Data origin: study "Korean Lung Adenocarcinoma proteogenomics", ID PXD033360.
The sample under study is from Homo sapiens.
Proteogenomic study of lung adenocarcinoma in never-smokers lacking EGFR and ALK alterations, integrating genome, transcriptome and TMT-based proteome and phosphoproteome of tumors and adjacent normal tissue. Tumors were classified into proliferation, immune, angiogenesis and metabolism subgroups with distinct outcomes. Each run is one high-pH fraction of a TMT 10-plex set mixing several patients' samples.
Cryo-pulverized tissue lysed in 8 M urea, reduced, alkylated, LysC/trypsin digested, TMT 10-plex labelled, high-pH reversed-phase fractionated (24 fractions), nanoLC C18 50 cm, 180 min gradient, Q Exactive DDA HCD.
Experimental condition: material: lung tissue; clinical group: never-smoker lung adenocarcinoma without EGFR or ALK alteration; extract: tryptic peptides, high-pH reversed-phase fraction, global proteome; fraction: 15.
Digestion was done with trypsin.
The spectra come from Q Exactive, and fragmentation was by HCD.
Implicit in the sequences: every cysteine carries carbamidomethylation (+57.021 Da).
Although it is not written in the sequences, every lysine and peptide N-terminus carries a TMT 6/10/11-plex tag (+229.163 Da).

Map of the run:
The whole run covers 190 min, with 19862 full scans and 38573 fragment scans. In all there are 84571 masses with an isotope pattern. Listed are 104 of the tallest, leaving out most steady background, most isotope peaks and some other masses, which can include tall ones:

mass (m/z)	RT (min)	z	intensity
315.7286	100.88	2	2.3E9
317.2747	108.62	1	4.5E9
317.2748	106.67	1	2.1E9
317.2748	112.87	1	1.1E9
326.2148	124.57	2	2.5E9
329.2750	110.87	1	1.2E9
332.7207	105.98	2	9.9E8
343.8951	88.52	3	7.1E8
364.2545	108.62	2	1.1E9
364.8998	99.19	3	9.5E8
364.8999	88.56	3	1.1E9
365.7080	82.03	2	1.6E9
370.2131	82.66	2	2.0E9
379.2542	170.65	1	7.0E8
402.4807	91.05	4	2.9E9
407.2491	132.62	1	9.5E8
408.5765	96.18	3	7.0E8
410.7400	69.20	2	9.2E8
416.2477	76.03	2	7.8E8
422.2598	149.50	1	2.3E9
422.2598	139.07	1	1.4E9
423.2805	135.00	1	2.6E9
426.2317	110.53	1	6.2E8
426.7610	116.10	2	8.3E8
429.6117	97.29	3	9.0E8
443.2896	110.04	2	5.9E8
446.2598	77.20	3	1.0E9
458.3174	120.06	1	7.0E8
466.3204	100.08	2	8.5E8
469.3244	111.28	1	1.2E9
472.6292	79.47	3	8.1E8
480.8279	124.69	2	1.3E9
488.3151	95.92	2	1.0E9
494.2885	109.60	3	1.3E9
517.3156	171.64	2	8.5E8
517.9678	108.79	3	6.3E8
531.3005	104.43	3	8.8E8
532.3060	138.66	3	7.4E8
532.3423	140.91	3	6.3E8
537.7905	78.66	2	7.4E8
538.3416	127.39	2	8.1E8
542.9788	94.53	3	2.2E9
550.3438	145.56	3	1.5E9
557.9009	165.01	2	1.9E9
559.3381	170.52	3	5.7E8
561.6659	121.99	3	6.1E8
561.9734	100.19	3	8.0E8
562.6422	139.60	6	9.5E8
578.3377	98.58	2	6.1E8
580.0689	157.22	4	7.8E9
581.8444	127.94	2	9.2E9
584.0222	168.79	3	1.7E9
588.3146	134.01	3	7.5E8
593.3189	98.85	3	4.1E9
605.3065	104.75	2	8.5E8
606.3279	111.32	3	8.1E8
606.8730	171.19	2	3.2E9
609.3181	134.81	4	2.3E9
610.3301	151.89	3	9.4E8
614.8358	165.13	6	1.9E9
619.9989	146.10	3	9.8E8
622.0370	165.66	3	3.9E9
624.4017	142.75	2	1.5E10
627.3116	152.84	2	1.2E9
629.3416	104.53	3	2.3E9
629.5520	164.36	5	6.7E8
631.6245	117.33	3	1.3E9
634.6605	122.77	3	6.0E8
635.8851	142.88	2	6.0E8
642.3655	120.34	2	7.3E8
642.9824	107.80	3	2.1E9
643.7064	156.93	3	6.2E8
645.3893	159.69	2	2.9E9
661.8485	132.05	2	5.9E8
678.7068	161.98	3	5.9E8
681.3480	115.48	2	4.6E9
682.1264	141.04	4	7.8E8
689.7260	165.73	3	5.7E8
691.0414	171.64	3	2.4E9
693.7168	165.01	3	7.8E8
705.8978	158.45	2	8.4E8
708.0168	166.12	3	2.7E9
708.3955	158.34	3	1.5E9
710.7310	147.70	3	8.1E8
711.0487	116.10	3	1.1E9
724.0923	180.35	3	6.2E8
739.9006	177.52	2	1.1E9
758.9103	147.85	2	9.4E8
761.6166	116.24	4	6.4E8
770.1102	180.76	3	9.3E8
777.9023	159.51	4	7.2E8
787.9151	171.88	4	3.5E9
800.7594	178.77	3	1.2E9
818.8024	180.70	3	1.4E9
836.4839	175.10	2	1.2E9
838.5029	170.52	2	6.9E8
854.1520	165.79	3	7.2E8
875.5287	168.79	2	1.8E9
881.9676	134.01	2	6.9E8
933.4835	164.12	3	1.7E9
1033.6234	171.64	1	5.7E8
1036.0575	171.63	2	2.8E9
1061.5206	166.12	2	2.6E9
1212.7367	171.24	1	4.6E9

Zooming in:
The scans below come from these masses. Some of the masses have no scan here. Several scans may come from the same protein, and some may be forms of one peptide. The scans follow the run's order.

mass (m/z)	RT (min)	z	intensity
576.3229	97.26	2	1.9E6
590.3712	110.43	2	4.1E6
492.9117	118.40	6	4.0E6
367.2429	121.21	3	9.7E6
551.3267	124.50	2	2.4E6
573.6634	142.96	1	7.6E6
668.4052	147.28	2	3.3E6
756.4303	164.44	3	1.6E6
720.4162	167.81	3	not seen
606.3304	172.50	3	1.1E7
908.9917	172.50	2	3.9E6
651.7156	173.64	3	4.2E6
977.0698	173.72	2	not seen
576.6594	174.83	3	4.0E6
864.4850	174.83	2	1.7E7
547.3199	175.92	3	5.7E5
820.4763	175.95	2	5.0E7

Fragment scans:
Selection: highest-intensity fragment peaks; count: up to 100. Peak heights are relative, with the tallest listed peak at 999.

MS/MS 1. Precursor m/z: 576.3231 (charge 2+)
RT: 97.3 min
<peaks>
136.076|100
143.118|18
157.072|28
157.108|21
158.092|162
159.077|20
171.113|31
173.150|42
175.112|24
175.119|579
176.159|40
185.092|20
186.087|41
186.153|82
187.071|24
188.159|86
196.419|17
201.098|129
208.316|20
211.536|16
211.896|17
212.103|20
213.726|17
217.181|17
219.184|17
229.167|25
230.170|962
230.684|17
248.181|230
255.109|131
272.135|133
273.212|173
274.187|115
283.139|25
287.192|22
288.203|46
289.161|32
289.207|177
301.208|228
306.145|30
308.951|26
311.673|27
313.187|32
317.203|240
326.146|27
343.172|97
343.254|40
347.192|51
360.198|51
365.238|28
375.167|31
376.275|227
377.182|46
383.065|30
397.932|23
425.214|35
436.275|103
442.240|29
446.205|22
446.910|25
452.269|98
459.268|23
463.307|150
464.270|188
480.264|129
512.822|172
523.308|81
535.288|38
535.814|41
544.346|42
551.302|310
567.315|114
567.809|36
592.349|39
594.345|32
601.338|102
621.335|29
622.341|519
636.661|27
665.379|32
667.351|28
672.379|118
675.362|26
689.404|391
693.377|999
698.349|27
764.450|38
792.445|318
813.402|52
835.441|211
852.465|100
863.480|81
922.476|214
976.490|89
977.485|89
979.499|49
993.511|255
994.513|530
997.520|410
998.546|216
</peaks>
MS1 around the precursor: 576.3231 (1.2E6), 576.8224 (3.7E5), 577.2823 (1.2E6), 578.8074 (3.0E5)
Interpretation: SYAAAVANR
How sure: 99%
Peak annotations: immonium Y (136.076), AV-CO internal (143.118), y1-H2O (157.108), y1-NH3 (158.092), AV internal (171.113), y1 (175.119), AN internal (186.087), intact tag (230.170), y2-NH3 (272.135), y2 (289.161), a1 (289.207), YAA internal (306.145), AAAV internal (313.187), b1 (317.203), y3-NH3 (343.172), y3 (360.198), YAAA internal (377.182), y4-NH3 (442.240), a2 (452.269), y4 (459.268), b2 (480.264), a3 (523.308), b3 (551.302), p-H2O^2 (567.315), p-NH3^2 (567.809), a4 (594.345), y6 (601.338), b4 (622.341), a5 (665.379), y7 (672.379), b5-H2O (675.362), b5 (693.377), a6 (764.450), b6 (792.445), y8 (835.441), b7 (863.480)

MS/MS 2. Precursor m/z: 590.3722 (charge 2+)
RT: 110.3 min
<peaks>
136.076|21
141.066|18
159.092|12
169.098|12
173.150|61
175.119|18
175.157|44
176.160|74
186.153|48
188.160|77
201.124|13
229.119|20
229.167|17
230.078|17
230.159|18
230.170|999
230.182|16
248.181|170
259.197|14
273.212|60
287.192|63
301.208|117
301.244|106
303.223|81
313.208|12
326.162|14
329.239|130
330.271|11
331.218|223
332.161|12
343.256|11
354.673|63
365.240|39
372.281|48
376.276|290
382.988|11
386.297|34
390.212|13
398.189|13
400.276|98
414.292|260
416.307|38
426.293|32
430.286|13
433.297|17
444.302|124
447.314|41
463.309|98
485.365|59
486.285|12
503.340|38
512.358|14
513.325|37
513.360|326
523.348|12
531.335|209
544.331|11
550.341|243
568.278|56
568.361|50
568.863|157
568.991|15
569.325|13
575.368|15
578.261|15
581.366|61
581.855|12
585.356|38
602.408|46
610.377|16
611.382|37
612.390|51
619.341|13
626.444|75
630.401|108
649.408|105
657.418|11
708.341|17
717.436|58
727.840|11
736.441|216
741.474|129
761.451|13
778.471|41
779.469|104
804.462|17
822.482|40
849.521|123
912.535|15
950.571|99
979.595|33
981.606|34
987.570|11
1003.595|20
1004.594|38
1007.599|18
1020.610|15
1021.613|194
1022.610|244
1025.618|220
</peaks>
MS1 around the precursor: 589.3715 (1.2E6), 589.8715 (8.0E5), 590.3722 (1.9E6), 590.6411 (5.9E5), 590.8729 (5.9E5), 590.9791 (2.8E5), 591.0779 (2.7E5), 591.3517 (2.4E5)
Interpretation: TLSVSSK
How sure: 99%
Peak annotations: intact tag (230.170), a1 (303.223), b1 (331.218), y1 (376.276), a2 (416.307), b2-H2O (426.293), b2 (444.302), y2 (463.309), a3 (503.340), b3-H2O (513.325), b3 (531.335), y3 (550.341), p-H2O^2 (581.366), p-NH3^2 (581.855), a4 (602.408), b4-H2O (612.390), b4 (630.401), y4 (649.408), b5 (717.436), y5 (736.441), b6 (804.462), y6 (849.521)

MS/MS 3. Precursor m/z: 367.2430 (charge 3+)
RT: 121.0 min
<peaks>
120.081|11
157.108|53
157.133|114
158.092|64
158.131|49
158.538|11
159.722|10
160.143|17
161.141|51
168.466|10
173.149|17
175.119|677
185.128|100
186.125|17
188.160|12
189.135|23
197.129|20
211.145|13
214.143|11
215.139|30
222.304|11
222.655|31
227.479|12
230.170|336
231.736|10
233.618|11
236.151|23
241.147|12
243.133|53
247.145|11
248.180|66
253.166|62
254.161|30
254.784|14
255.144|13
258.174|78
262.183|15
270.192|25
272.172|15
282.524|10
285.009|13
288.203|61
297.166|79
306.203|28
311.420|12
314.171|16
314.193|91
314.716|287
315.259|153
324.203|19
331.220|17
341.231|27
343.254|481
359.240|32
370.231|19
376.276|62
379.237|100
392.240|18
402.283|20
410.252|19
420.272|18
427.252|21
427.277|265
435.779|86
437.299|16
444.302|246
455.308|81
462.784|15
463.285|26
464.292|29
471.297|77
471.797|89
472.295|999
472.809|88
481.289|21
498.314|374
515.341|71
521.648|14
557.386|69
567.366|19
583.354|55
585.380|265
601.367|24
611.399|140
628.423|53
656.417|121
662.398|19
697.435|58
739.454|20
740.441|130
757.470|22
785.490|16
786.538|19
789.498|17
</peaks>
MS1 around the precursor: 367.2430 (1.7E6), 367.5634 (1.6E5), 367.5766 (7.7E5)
Interpretation: LELALRR
How sure: 99%
Peak annotations: y1-H2O (157.108), LA-CO internal (157.133), y1-NH3 (158.092), y1 (175.119), LA internal (185.128), y3-NH3^2 (214.143), EL-CO internal (215.139), y3^2 (222.655), intact tag (230.170), EL internal (243.133), y4^2 (258.174), LR internal (270.192), y5-NH3^2 (306.203), ELA internal (314.171), y2-NH3 (314.193), y5^2 (314.716), a1 (315.259), y2 (331.220), ALR internal (341.231), b1 (343.254), y6-H2O^2 (370.231), y6^2 (379.237), ELAL internal (427.252), y3-NH3 (427.277), y3 (444.302), b2 (472.295), y4-NH3 (498.314), y4 (515.341), a3 (557.386), b3-H2O (567.366), b3 (585.380), y5-NH3 (611.399), y5 (628.423), b4 (656.417), y6-H2O (739.454), y6-NH3 (740.441), y6 (757.470)

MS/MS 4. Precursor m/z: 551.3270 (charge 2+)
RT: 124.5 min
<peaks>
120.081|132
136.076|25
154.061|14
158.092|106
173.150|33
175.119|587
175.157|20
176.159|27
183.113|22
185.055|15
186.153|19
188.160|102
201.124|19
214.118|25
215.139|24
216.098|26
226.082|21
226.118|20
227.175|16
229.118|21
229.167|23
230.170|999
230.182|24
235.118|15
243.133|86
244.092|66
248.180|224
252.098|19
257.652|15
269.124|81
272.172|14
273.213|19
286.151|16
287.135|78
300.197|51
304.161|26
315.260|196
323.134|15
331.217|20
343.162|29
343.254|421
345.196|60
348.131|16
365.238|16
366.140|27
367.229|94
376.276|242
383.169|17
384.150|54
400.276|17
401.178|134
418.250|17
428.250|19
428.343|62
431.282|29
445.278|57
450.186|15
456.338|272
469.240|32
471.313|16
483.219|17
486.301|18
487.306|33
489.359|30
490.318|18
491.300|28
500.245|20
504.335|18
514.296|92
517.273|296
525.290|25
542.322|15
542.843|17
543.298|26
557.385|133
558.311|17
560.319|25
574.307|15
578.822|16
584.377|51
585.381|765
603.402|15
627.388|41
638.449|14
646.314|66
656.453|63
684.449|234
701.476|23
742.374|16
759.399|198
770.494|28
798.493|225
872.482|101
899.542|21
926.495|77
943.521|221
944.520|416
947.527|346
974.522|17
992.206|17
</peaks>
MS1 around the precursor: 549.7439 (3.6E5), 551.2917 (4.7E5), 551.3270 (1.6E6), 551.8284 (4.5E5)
Interpretation: LLEVNER
How sure: 95%
Peak annotations: y1-NH3 (158.092), y1 (175.119), EV-CO internal (201.124), VN internal (214.118), LE-CO internal (215.139), NE-CO internal (216.098), NE-H2O internal (226.082), EV internal (229.118), intact tag (230.170), LE internal (243.133), NE internal (244.092), y2-H2O (286.151), y2-NH3 (287.135), y2 (304.161), a1 (315.260), EVN internal (343.162), b1 (343.254), y3-NH3 (401.178), a2 (428.343), b2 (456.338), y4-NH3 (500.245), y4 (517.273), p-H2O^2 (542.322), a3 (557.385), b3 (585.381), y5 (646.314), a4 (656.453), b4 (684.449), y6-NH3 (742.374), y6 (759.399), a5 (770.494), b5 (798.493)

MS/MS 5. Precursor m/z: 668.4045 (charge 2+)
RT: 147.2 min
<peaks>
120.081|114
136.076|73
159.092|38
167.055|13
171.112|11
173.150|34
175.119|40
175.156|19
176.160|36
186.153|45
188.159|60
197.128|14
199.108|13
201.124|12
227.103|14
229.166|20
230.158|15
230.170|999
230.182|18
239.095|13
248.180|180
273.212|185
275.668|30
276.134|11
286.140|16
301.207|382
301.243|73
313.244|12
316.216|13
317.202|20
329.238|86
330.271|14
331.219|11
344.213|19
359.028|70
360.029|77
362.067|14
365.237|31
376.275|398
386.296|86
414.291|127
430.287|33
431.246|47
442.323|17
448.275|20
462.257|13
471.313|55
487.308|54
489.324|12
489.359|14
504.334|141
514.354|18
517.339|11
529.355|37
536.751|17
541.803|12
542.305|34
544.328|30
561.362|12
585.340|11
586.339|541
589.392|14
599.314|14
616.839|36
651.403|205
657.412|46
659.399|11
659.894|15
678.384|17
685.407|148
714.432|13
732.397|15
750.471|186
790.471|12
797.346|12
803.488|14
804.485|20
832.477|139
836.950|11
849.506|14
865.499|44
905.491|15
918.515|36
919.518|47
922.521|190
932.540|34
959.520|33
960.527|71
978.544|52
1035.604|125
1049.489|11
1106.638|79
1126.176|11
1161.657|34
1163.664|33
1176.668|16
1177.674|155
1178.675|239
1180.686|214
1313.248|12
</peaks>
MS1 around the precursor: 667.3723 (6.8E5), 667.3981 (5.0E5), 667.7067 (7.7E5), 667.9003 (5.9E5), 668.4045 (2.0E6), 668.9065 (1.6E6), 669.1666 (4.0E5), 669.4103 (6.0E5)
Interpretation: AIGDVFQK
How sure: 99%
Peak annotations: immonium F (120.081), IG internal (171.112), intact tag (230.170), a1 (273.212), FQ internal (276.134), IGD internal (286.140), b1 (301.207), y1 (376.275), a2 (386.296), b2 (414.291), b3 (471.313), y2-NH3 (487.308), y2 (504.334), b4 (586.339), y3 (651.403), a5 (657.412), p-H2O^2 (659.399), p-NH3^2 (659.894), b5 (685.407), y4 (750.471), a6 (804.485), b6 (832.477), y5 (865.499), y6-NH3 (905.491), y6 (922.521), a7 (932.540), b7 (960.527), y7 (1035.604)

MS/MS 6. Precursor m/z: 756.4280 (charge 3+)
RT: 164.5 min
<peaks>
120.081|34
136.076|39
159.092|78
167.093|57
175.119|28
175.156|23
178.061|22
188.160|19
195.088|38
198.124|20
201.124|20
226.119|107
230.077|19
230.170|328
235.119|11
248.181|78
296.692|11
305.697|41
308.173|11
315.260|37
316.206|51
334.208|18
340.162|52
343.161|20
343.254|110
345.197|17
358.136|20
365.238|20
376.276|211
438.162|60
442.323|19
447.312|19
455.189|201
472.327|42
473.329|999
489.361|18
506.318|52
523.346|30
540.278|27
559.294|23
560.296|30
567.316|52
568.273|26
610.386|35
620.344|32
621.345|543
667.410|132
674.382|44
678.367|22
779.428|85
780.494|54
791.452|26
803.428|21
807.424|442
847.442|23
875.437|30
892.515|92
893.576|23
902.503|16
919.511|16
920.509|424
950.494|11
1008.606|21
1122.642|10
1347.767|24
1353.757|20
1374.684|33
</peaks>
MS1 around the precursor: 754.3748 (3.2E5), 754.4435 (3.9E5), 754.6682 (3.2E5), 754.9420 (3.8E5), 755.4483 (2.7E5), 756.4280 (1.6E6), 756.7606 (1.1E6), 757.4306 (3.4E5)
Interpretation: LYDWIPQNDLLGHPK
How sure: 99%
Peak annotations: immonium Y (136.076), immonium W (159.092), GH-CO internal (167.093), GH internal (195.088), PQ-CO internal (198.124), PQ internal (226.119), ND internal (230.077), intact tag (230.170), HP internal (235.119), y3^2 (305.697), LGH internal (308.173), a1 (315.260), y4^2 (334.208), PQN internal (340.162), NDL internal (343.161), b1 (343.254), QND internal (358.136), y1 (376.276), PQND internal (455.189), y2 (473.329), b2 (506.318), PQNDL internal (568.273), y3 (610.386), b3 (621.345), y4 (667.410), y10^2 (674.382), a4 (779.428), y5 (780.494), b4 (807.424), a5 (892.515), y6 (893.576), b5-H2O (902.503), b5 (920.509), y7 (1008.606), y8 (1122.642), y10 (1347.767), b9 (1374.684)

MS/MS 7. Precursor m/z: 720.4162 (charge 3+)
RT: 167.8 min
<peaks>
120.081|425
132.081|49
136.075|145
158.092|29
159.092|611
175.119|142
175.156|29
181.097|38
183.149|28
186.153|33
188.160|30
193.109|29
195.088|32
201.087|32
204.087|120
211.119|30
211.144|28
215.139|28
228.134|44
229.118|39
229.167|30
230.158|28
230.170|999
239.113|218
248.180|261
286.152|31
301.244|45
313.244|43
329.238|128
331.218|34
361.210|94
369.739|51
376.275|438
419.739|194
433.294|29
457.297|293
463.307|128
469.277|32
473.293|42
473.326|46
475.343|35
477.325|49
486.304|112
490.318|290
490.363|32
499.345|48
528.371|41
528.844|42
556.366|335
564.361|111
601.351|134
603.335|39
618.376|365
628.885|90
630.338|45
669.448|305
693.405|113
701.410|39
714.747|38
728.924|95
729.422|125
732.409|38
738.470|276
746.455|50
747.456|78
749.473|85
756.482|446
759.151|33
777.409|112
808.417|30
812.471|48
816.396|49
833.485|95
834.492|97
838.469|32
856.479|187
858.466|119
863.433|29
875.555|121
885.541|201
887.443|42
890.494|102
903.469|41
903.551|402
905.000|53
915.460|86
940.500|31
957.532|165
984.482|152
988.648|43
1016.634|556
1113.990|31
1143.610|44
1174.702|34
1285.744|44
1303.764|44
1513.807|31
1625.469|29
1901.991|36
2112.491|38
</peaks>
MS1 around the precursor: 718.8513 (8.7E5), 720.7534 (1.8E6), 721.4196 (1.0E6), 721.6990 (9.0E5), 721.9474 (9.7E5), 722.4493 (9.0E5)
Interpretation: VQVLSFLWTHTQNK
How sure: 99%
Peak annotations: immonium F (120.081), immonium W (159.092), TH-CO internal (211.119), QV internal (228.134), intact tag (230.170), TH internal (239.113), a1 (301.244), b1 (329.238), y1 (376.275), y5-H2O^2 (419.739), b2 (457.297), y2-NH3 (473.293), y2 (490.318), a3 (528.371), b3 (556.366), y3-NH3 (601.351), y3 (618.376), b4 (669.448), y4-H2O (701.410), p-NH3^3 (714.747), b5-H2O (738.470), b5 (756.482), y5-H2O (838.469), y5 (856.479), a6 (875.555), b6-H2O (885.541), b6 (903.551), y6-NH3 (940.500), y6 (957.532), b7 (1016.634), y7 (1143.610), b9-H2O (1285.744), b9 (1303.764)

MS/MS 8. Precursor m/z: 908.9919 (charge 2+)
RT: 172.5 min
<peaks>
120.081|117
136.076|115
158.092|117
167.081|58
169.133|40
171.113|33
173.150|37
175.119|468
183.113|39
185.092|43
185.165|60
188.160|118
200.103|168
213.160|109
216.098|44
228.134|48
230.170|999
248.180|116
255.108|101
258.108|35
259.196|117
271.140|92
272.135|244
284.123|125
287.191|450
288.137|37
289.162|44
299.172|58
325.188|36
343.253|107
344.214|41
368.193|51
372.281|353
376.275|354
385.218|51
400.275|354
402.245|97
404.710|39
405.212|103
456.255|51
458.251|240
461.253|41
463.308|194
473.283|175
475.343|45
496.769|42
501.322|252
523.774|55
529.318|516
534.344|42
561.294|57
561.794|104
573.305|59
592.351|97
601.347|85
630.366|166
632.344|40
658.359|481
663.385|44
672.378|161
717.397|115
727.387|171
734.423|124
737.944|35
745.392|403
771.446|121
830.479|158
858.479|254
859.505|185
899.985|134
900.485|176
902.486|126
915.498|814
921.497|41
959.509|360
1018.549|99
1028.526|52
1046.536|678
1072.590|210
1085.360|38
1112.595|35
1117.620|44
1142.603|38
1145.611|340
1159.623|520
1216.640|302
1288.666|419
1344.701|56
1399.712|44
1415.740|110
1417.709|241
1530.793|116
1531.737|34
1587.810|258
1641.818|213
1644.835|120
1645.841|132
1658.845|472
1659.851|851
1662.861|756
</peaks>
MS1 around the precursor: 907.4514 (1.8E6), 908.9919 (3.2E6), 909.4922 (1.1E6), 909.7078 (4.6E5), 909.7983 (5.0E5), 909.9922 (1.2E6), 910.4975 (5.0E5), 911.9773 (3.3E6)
Interpretation: GLEESLGMVAQALNR
How sure: 99%
Peak annotations: y1-NH3 (158.092), LG internal (171.113), y1 (175.119), AQ internal (200.103), LN internal (228.134), intact tag (230.170), a1 (259.196), AQA internal (271.140), y2-NH3 (272.135), b1 (287.191), GMV internal (288.137), y2 (289.162), VAQ internal (299.172), a2 (372.281), y3-NH3 (385.218), b2 (400.275), y3 (402.245), y4-NH3 (456.255), y4 (473.283), a3 (501.322), b3 (529.318), y5 (601.347), a4 (630.366), b4 (658.359), y6 (672.378), a5 (717.397), b5-H2O (727.387), b5 (745.392), y7 (771.446), a6 (830.479), b6 (858.479), p-H2O^2 (899.985), p-NH3^2 (900.485), y8 (902.486), b7 (915.498), y9 (959.509), a8 (1018.549), b8-H2O (1028.526), b8 (1046.536), y10 (1072.590), y11-NH3 (1142.603), b9 (1145.611), y11 (1159.623), b10 (1216.640), y12 (1288.666), b11 (1344.701), b12 (1415.740), y13 (1417.709), y14 (1530.793)

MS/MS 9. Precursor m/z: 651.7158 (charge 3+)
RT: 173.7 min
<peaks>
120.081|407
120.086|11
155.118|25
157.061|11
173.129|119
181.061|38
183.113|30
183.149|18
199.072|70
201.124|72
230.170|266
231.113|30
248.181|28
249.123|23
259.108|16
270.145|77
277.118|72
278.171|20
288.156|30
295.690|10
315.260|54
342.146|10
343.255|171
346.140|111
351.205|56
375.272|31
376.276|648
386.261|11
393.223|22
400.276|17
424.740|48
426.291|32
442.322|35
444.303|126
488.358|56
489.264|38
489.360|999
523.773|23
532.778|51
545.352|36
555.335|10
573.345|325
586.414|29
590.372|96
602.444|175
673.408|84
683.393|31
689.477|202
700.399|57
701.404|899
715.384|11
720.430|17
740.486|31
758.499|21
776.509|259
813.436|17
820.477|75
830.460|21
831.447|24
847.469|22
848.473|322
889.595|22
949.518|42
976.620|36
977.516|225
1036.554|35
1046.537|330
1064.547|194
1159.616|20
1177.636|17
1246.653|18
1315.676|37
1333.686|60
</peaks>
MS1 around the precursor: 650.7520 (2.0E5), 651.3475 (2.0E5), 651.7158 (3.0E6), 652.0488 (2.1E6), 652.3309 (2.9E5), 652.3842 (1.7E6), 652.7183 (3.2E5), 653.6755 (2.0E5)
Interpretation: ITEQFESLSSILK
How sure: 99%
Peak annotations: immonium F (120.081), SL-CO internal (173.129), SL-H2O internal (183.113), SL internal (201.124), intact tag (230.170), FE-CO internal (249.123), FE-H2O internal (259.108), SLS-H2O internal (270.145), FE internal (277.118), SLS internal (288.156), a1 (315.260), b1 (343.255), y1 (376.276), b2-H2O (426.291), b2 (444.303), y2 (489.360), a3 (545.352), b3-H2O (555.335), b3 (573.345), y3 (602.444), a4 (673.408), b4-H2O (683.393), y4 (689.477), b4 (701.404), y5-H2O (758.499), y5 (776.509), a5 (820.477), b5-H2O (830.460), b5-NH3 (831.447), b5 (848.473), y6 (889.595), a6 (949.518), y7 (976.620), b6 (977.516), a7 (1036.554), b7-H2O (1046.537), b7 (1064.547), b8-H2O (1159.616), b8 (1177.636), b9-H2O (1246.653), b10-H2O (1333.686)

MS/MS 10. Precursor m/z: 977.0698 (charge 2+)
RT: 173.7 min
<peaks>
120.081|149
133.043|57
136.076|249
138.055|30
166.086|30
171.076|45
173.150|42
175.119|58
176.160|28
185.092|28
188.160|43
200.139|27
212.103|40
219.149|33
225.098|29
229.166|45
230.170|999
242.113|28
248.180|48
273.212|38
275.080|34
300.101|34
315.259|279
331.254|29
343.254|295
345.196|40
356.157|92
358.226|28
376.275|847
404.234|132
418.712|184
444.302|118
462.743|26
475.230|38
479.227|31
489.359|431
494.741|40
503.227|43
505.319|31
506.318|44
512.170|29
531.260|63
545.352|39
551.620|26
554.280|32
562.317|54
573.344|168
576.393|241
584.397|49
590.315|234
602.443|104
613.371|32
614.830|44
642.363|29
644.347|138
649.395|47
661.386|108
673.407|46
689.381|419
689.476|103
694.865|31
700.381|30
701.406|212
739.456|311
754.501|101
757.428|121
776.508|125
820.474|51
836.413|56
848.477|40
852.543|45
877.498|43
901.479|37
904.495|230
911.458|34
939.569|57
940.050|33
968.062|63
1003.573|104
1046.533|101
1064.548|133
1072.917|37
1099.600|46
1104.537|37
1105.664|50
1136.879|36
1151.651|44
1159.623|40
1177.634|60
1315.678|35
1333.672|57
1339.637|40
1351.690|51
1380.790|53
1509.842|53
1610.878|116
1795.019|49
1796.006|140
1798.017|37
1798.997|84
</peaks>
Same neutral mass as scan 9, at another charge and at about the same time. The peaks in common include scan 9's b5, b7, b8, y1, y2, y3, y4 and y5.
Interpretation: ITEQFESLSSILK
How sure: 99%
Peak annotations: immonium F (120.081), intact tag (230.170), a1 (315.259), b1 (343.254), y1 (376.275), b2 (444.302), y2 (489.359), a3 (545.352), b3 (573.344), y3 (602.443), a4 (673.407), y4 (689.476), b4 (701.406), y5 (776.508), a5 (820.474), b5 (848.477), p-H2O^2 (968.062), b7-H2O (1046.533), b7 (1064.548), y8 (1105.664), b8-H2O (1159.623), b8 (1177.634), b10-H2O (1333.672), b10 (1351.690), y10 (1380.790), y11 (1509.842), y12 (1610.878)

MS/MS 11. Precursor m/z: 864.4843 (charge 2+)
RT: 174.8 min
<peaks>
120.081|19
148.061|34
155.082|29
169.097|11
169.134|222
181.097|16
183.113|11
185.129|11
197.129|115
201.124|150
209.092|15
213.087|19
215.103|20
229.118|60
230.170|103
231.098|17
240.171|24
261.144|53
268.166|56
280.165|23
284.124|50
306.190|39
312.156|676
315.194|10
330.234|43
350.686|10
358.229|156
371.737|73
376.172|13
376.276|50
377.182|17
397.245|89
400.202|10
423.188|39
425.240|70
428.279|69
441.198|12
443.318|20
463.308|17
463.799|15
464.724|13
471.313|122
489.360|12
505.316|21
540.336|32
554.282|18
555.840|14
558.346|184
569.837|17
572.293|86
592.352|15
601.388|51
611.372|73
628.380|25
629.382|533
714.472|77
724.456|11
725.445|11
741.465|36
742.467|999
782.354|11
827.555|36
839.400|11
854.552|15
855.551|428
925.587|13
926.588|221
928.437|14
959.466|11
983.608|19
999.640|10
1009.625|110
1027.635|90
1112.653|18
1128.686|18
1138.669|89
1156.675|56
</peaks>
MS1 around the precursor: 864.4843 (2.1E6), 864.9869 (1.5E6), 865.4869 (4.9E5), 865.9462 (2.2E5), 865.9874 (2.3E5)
Interpretation: QLSALIATEPVDIE
How sure: 99%
Peak annotations: y1 (148.061), PV-CO internal (169.134), LS-H2O internal (183.113), AL internal (185.129), PV internal (197.129), LS internal (201.124), TE-H2O internal (213.087), VD internal (215.103), DI internal (229.118), intact tag (230.170), TE internal (231.098), y2 (261.144), PVD internal (312.156), a1 (330.234), b1 (358.229), y3 (376.172), PVDI internal (425.240), EPVD internal (441.198), a2 (443.318), b2 (471.313), b3-H2O (540.336), y5-H2O (554.282), b3 (558.346), y5 (572.293), a4 (601.388), b4-H2O (611.372), b4 (629.382), a5 (714.472), b5-H2O (724.456), b5-NH3 (725.445), b5 (742.467), a6 (827.555), b6 (855.551), b7 (926.588), a8 (999.640), b8-H2O (1009.625), b8 (1027.635), a9 (1128.686), b9-H2O (1138.669), b9 (1156.675)

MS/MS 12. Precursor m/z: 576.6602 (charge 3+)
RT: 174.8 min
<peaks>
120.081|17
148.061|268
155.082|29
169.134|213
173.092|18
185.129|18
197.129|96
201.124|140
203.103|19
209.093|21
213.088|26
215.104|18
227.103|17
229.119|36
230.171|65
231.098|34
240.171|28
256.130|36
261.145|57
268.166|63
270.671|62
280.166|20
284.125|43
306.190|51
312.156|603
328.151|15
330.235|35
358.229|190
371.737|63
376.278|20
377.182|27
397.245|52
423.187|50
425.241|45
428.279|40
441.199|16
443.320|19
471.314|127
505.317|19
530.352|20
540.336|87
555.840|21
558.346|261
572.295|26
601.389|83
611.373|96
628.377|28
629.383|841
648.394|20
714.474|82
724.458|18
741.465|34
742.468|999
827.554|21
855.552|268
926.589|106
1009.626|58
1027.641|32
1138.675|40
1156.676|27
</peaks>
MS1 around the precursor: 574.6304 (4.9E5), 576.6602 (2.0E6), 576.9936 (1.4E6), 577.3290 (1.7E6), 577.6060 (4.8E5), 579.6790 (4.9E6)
The same neutral mass as scan 11, at another charge and at about the same time. Shared peaks include that scan's b5, b6, b7, b8, b9, y1, y2 and y5.
Interpretation: QLSALIATEPVDIE
How sure: 99%
Peak annotations: y1 (148.061), AT-H2O internal (155.082), PV-CO internal (169.134), AT internal (173.092), AL internal (185.129), PV internal (197.129), LS internal (201.124), TE-CO internal (203.103), EP-H2O internal (209.093), TE-H2O internal (213.088), VD internal (215.104), EP internal (227.103), DI internal (229.119), intact tag (230.171), TE internal (231.098), y2 (261.145), PVD internal (312.156), TEP internal (328.151), a1 (330.235), b1 (358.229), PVDI internal (425.241), EPVD internal (441.199), a2 (443.320), b2 (471.314), a3 (530.352), b3-H2O (540.336), b3 (558.346), y5 (572.295), a4 (601.389), b4-H2O (611.373), b4 (629.383), a5 (714.474), b5-H2O (724.458), b5 (742.468), a6 (827.554), b6 (855.552), b7 (926.589), b8-H2O (1009.626), b8 (1027.641), b9-H2O (1138.675), b9 (1156.676)

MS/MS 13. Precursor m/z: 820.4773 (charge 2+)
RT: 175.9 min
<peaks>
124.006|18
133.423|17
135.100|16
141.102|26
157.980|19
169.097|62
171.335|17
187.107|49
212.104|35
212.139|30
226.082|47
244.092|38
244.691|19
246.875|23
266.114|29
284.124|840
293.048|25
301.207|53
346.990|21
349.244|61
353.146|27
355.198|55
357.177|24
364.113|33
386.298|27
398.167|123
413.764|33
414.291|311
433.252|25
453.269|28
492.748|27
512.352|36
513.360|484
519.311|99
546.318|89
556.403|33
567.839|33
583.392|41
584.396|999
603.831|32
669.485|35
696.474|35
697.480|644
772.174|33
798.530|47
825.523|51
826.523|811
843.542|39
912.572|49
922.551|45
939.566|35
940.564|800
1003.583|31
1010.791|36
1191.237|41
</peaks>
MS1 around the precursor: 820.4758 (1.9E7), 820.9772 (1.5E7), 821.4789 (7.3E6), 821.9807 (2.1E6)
Interpretation: AIVAIENPADVSVI
How sure: 99%
Peak annotations: PA-CO internal (141.102), PA internal (169.097), VS internal (187.107), NP internal (212.104), EN-H2O internal (226.082), EN internal (244.092), PAD internal (284.124), b1 (301.207), IEN internal (357.177), a2 (386.298), NPAD internal (398.167), b2 (414.291), b3 (513.360), a4 (556.403), b4 (584.396), a5 (669.485), b5 (697.480), a6 (798.530), b6 (826.523), a7 (912.572), b7-H2O (922.551), b7 (940.564)

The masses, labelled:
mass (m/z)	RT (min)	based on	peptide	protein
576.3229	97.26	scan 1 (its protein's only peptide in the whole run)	SYAAAVANR	MTMR3 (rests on one peptide)
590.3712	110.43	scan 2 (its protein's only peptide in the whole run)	TLSVSSK	PELP1 (rests on one peptide)
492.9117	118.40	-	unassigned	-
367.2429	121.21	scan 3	LELALRR	MICAL1
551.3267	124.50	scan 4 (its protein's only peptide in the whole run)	LLEVNER	MRM2 (rests on one peptide)
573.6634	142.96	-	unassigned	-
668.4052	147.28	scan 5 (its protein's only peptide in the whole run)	AIGDVFQK	PPM1F (rests on one peptide)
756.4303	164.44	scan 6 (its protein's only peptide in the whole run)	LYDWIPQNDLLGHPK	UGT2A3 (rests on one peptide)
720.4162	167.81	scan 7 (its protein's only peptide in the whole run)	VQVLSFLWTHTQNK	FOCAD (rests on one peptide)
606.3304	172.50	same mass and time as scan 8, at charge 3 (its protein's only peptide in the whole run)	GLEESLGMVAQALNR	OVCA2 (rests on one peptide)
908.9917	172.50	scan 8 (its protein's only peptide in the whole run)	GLEESLGMVAQALNR	OVCA2 (rests on one peptide)
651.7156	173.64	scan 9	ITEQFESLSSILK	SNX13
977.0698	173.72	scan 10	ITEQFESLSSILK	SNX13
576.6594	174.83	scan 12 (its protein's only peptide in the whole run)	QLSALIATEPVDIE	CCDC91 (rests on one peptide)
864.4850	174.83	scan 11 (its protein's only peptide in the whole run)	QLSALIATEPVDIE	CCDC91 (rests on one peptide)
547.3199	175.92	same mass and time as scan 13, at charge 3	AIVAIENPADVSVI	RPSA (or a close relative)
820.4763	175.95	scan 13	AIVAIENPADVSVI	RPSA (or a close relative)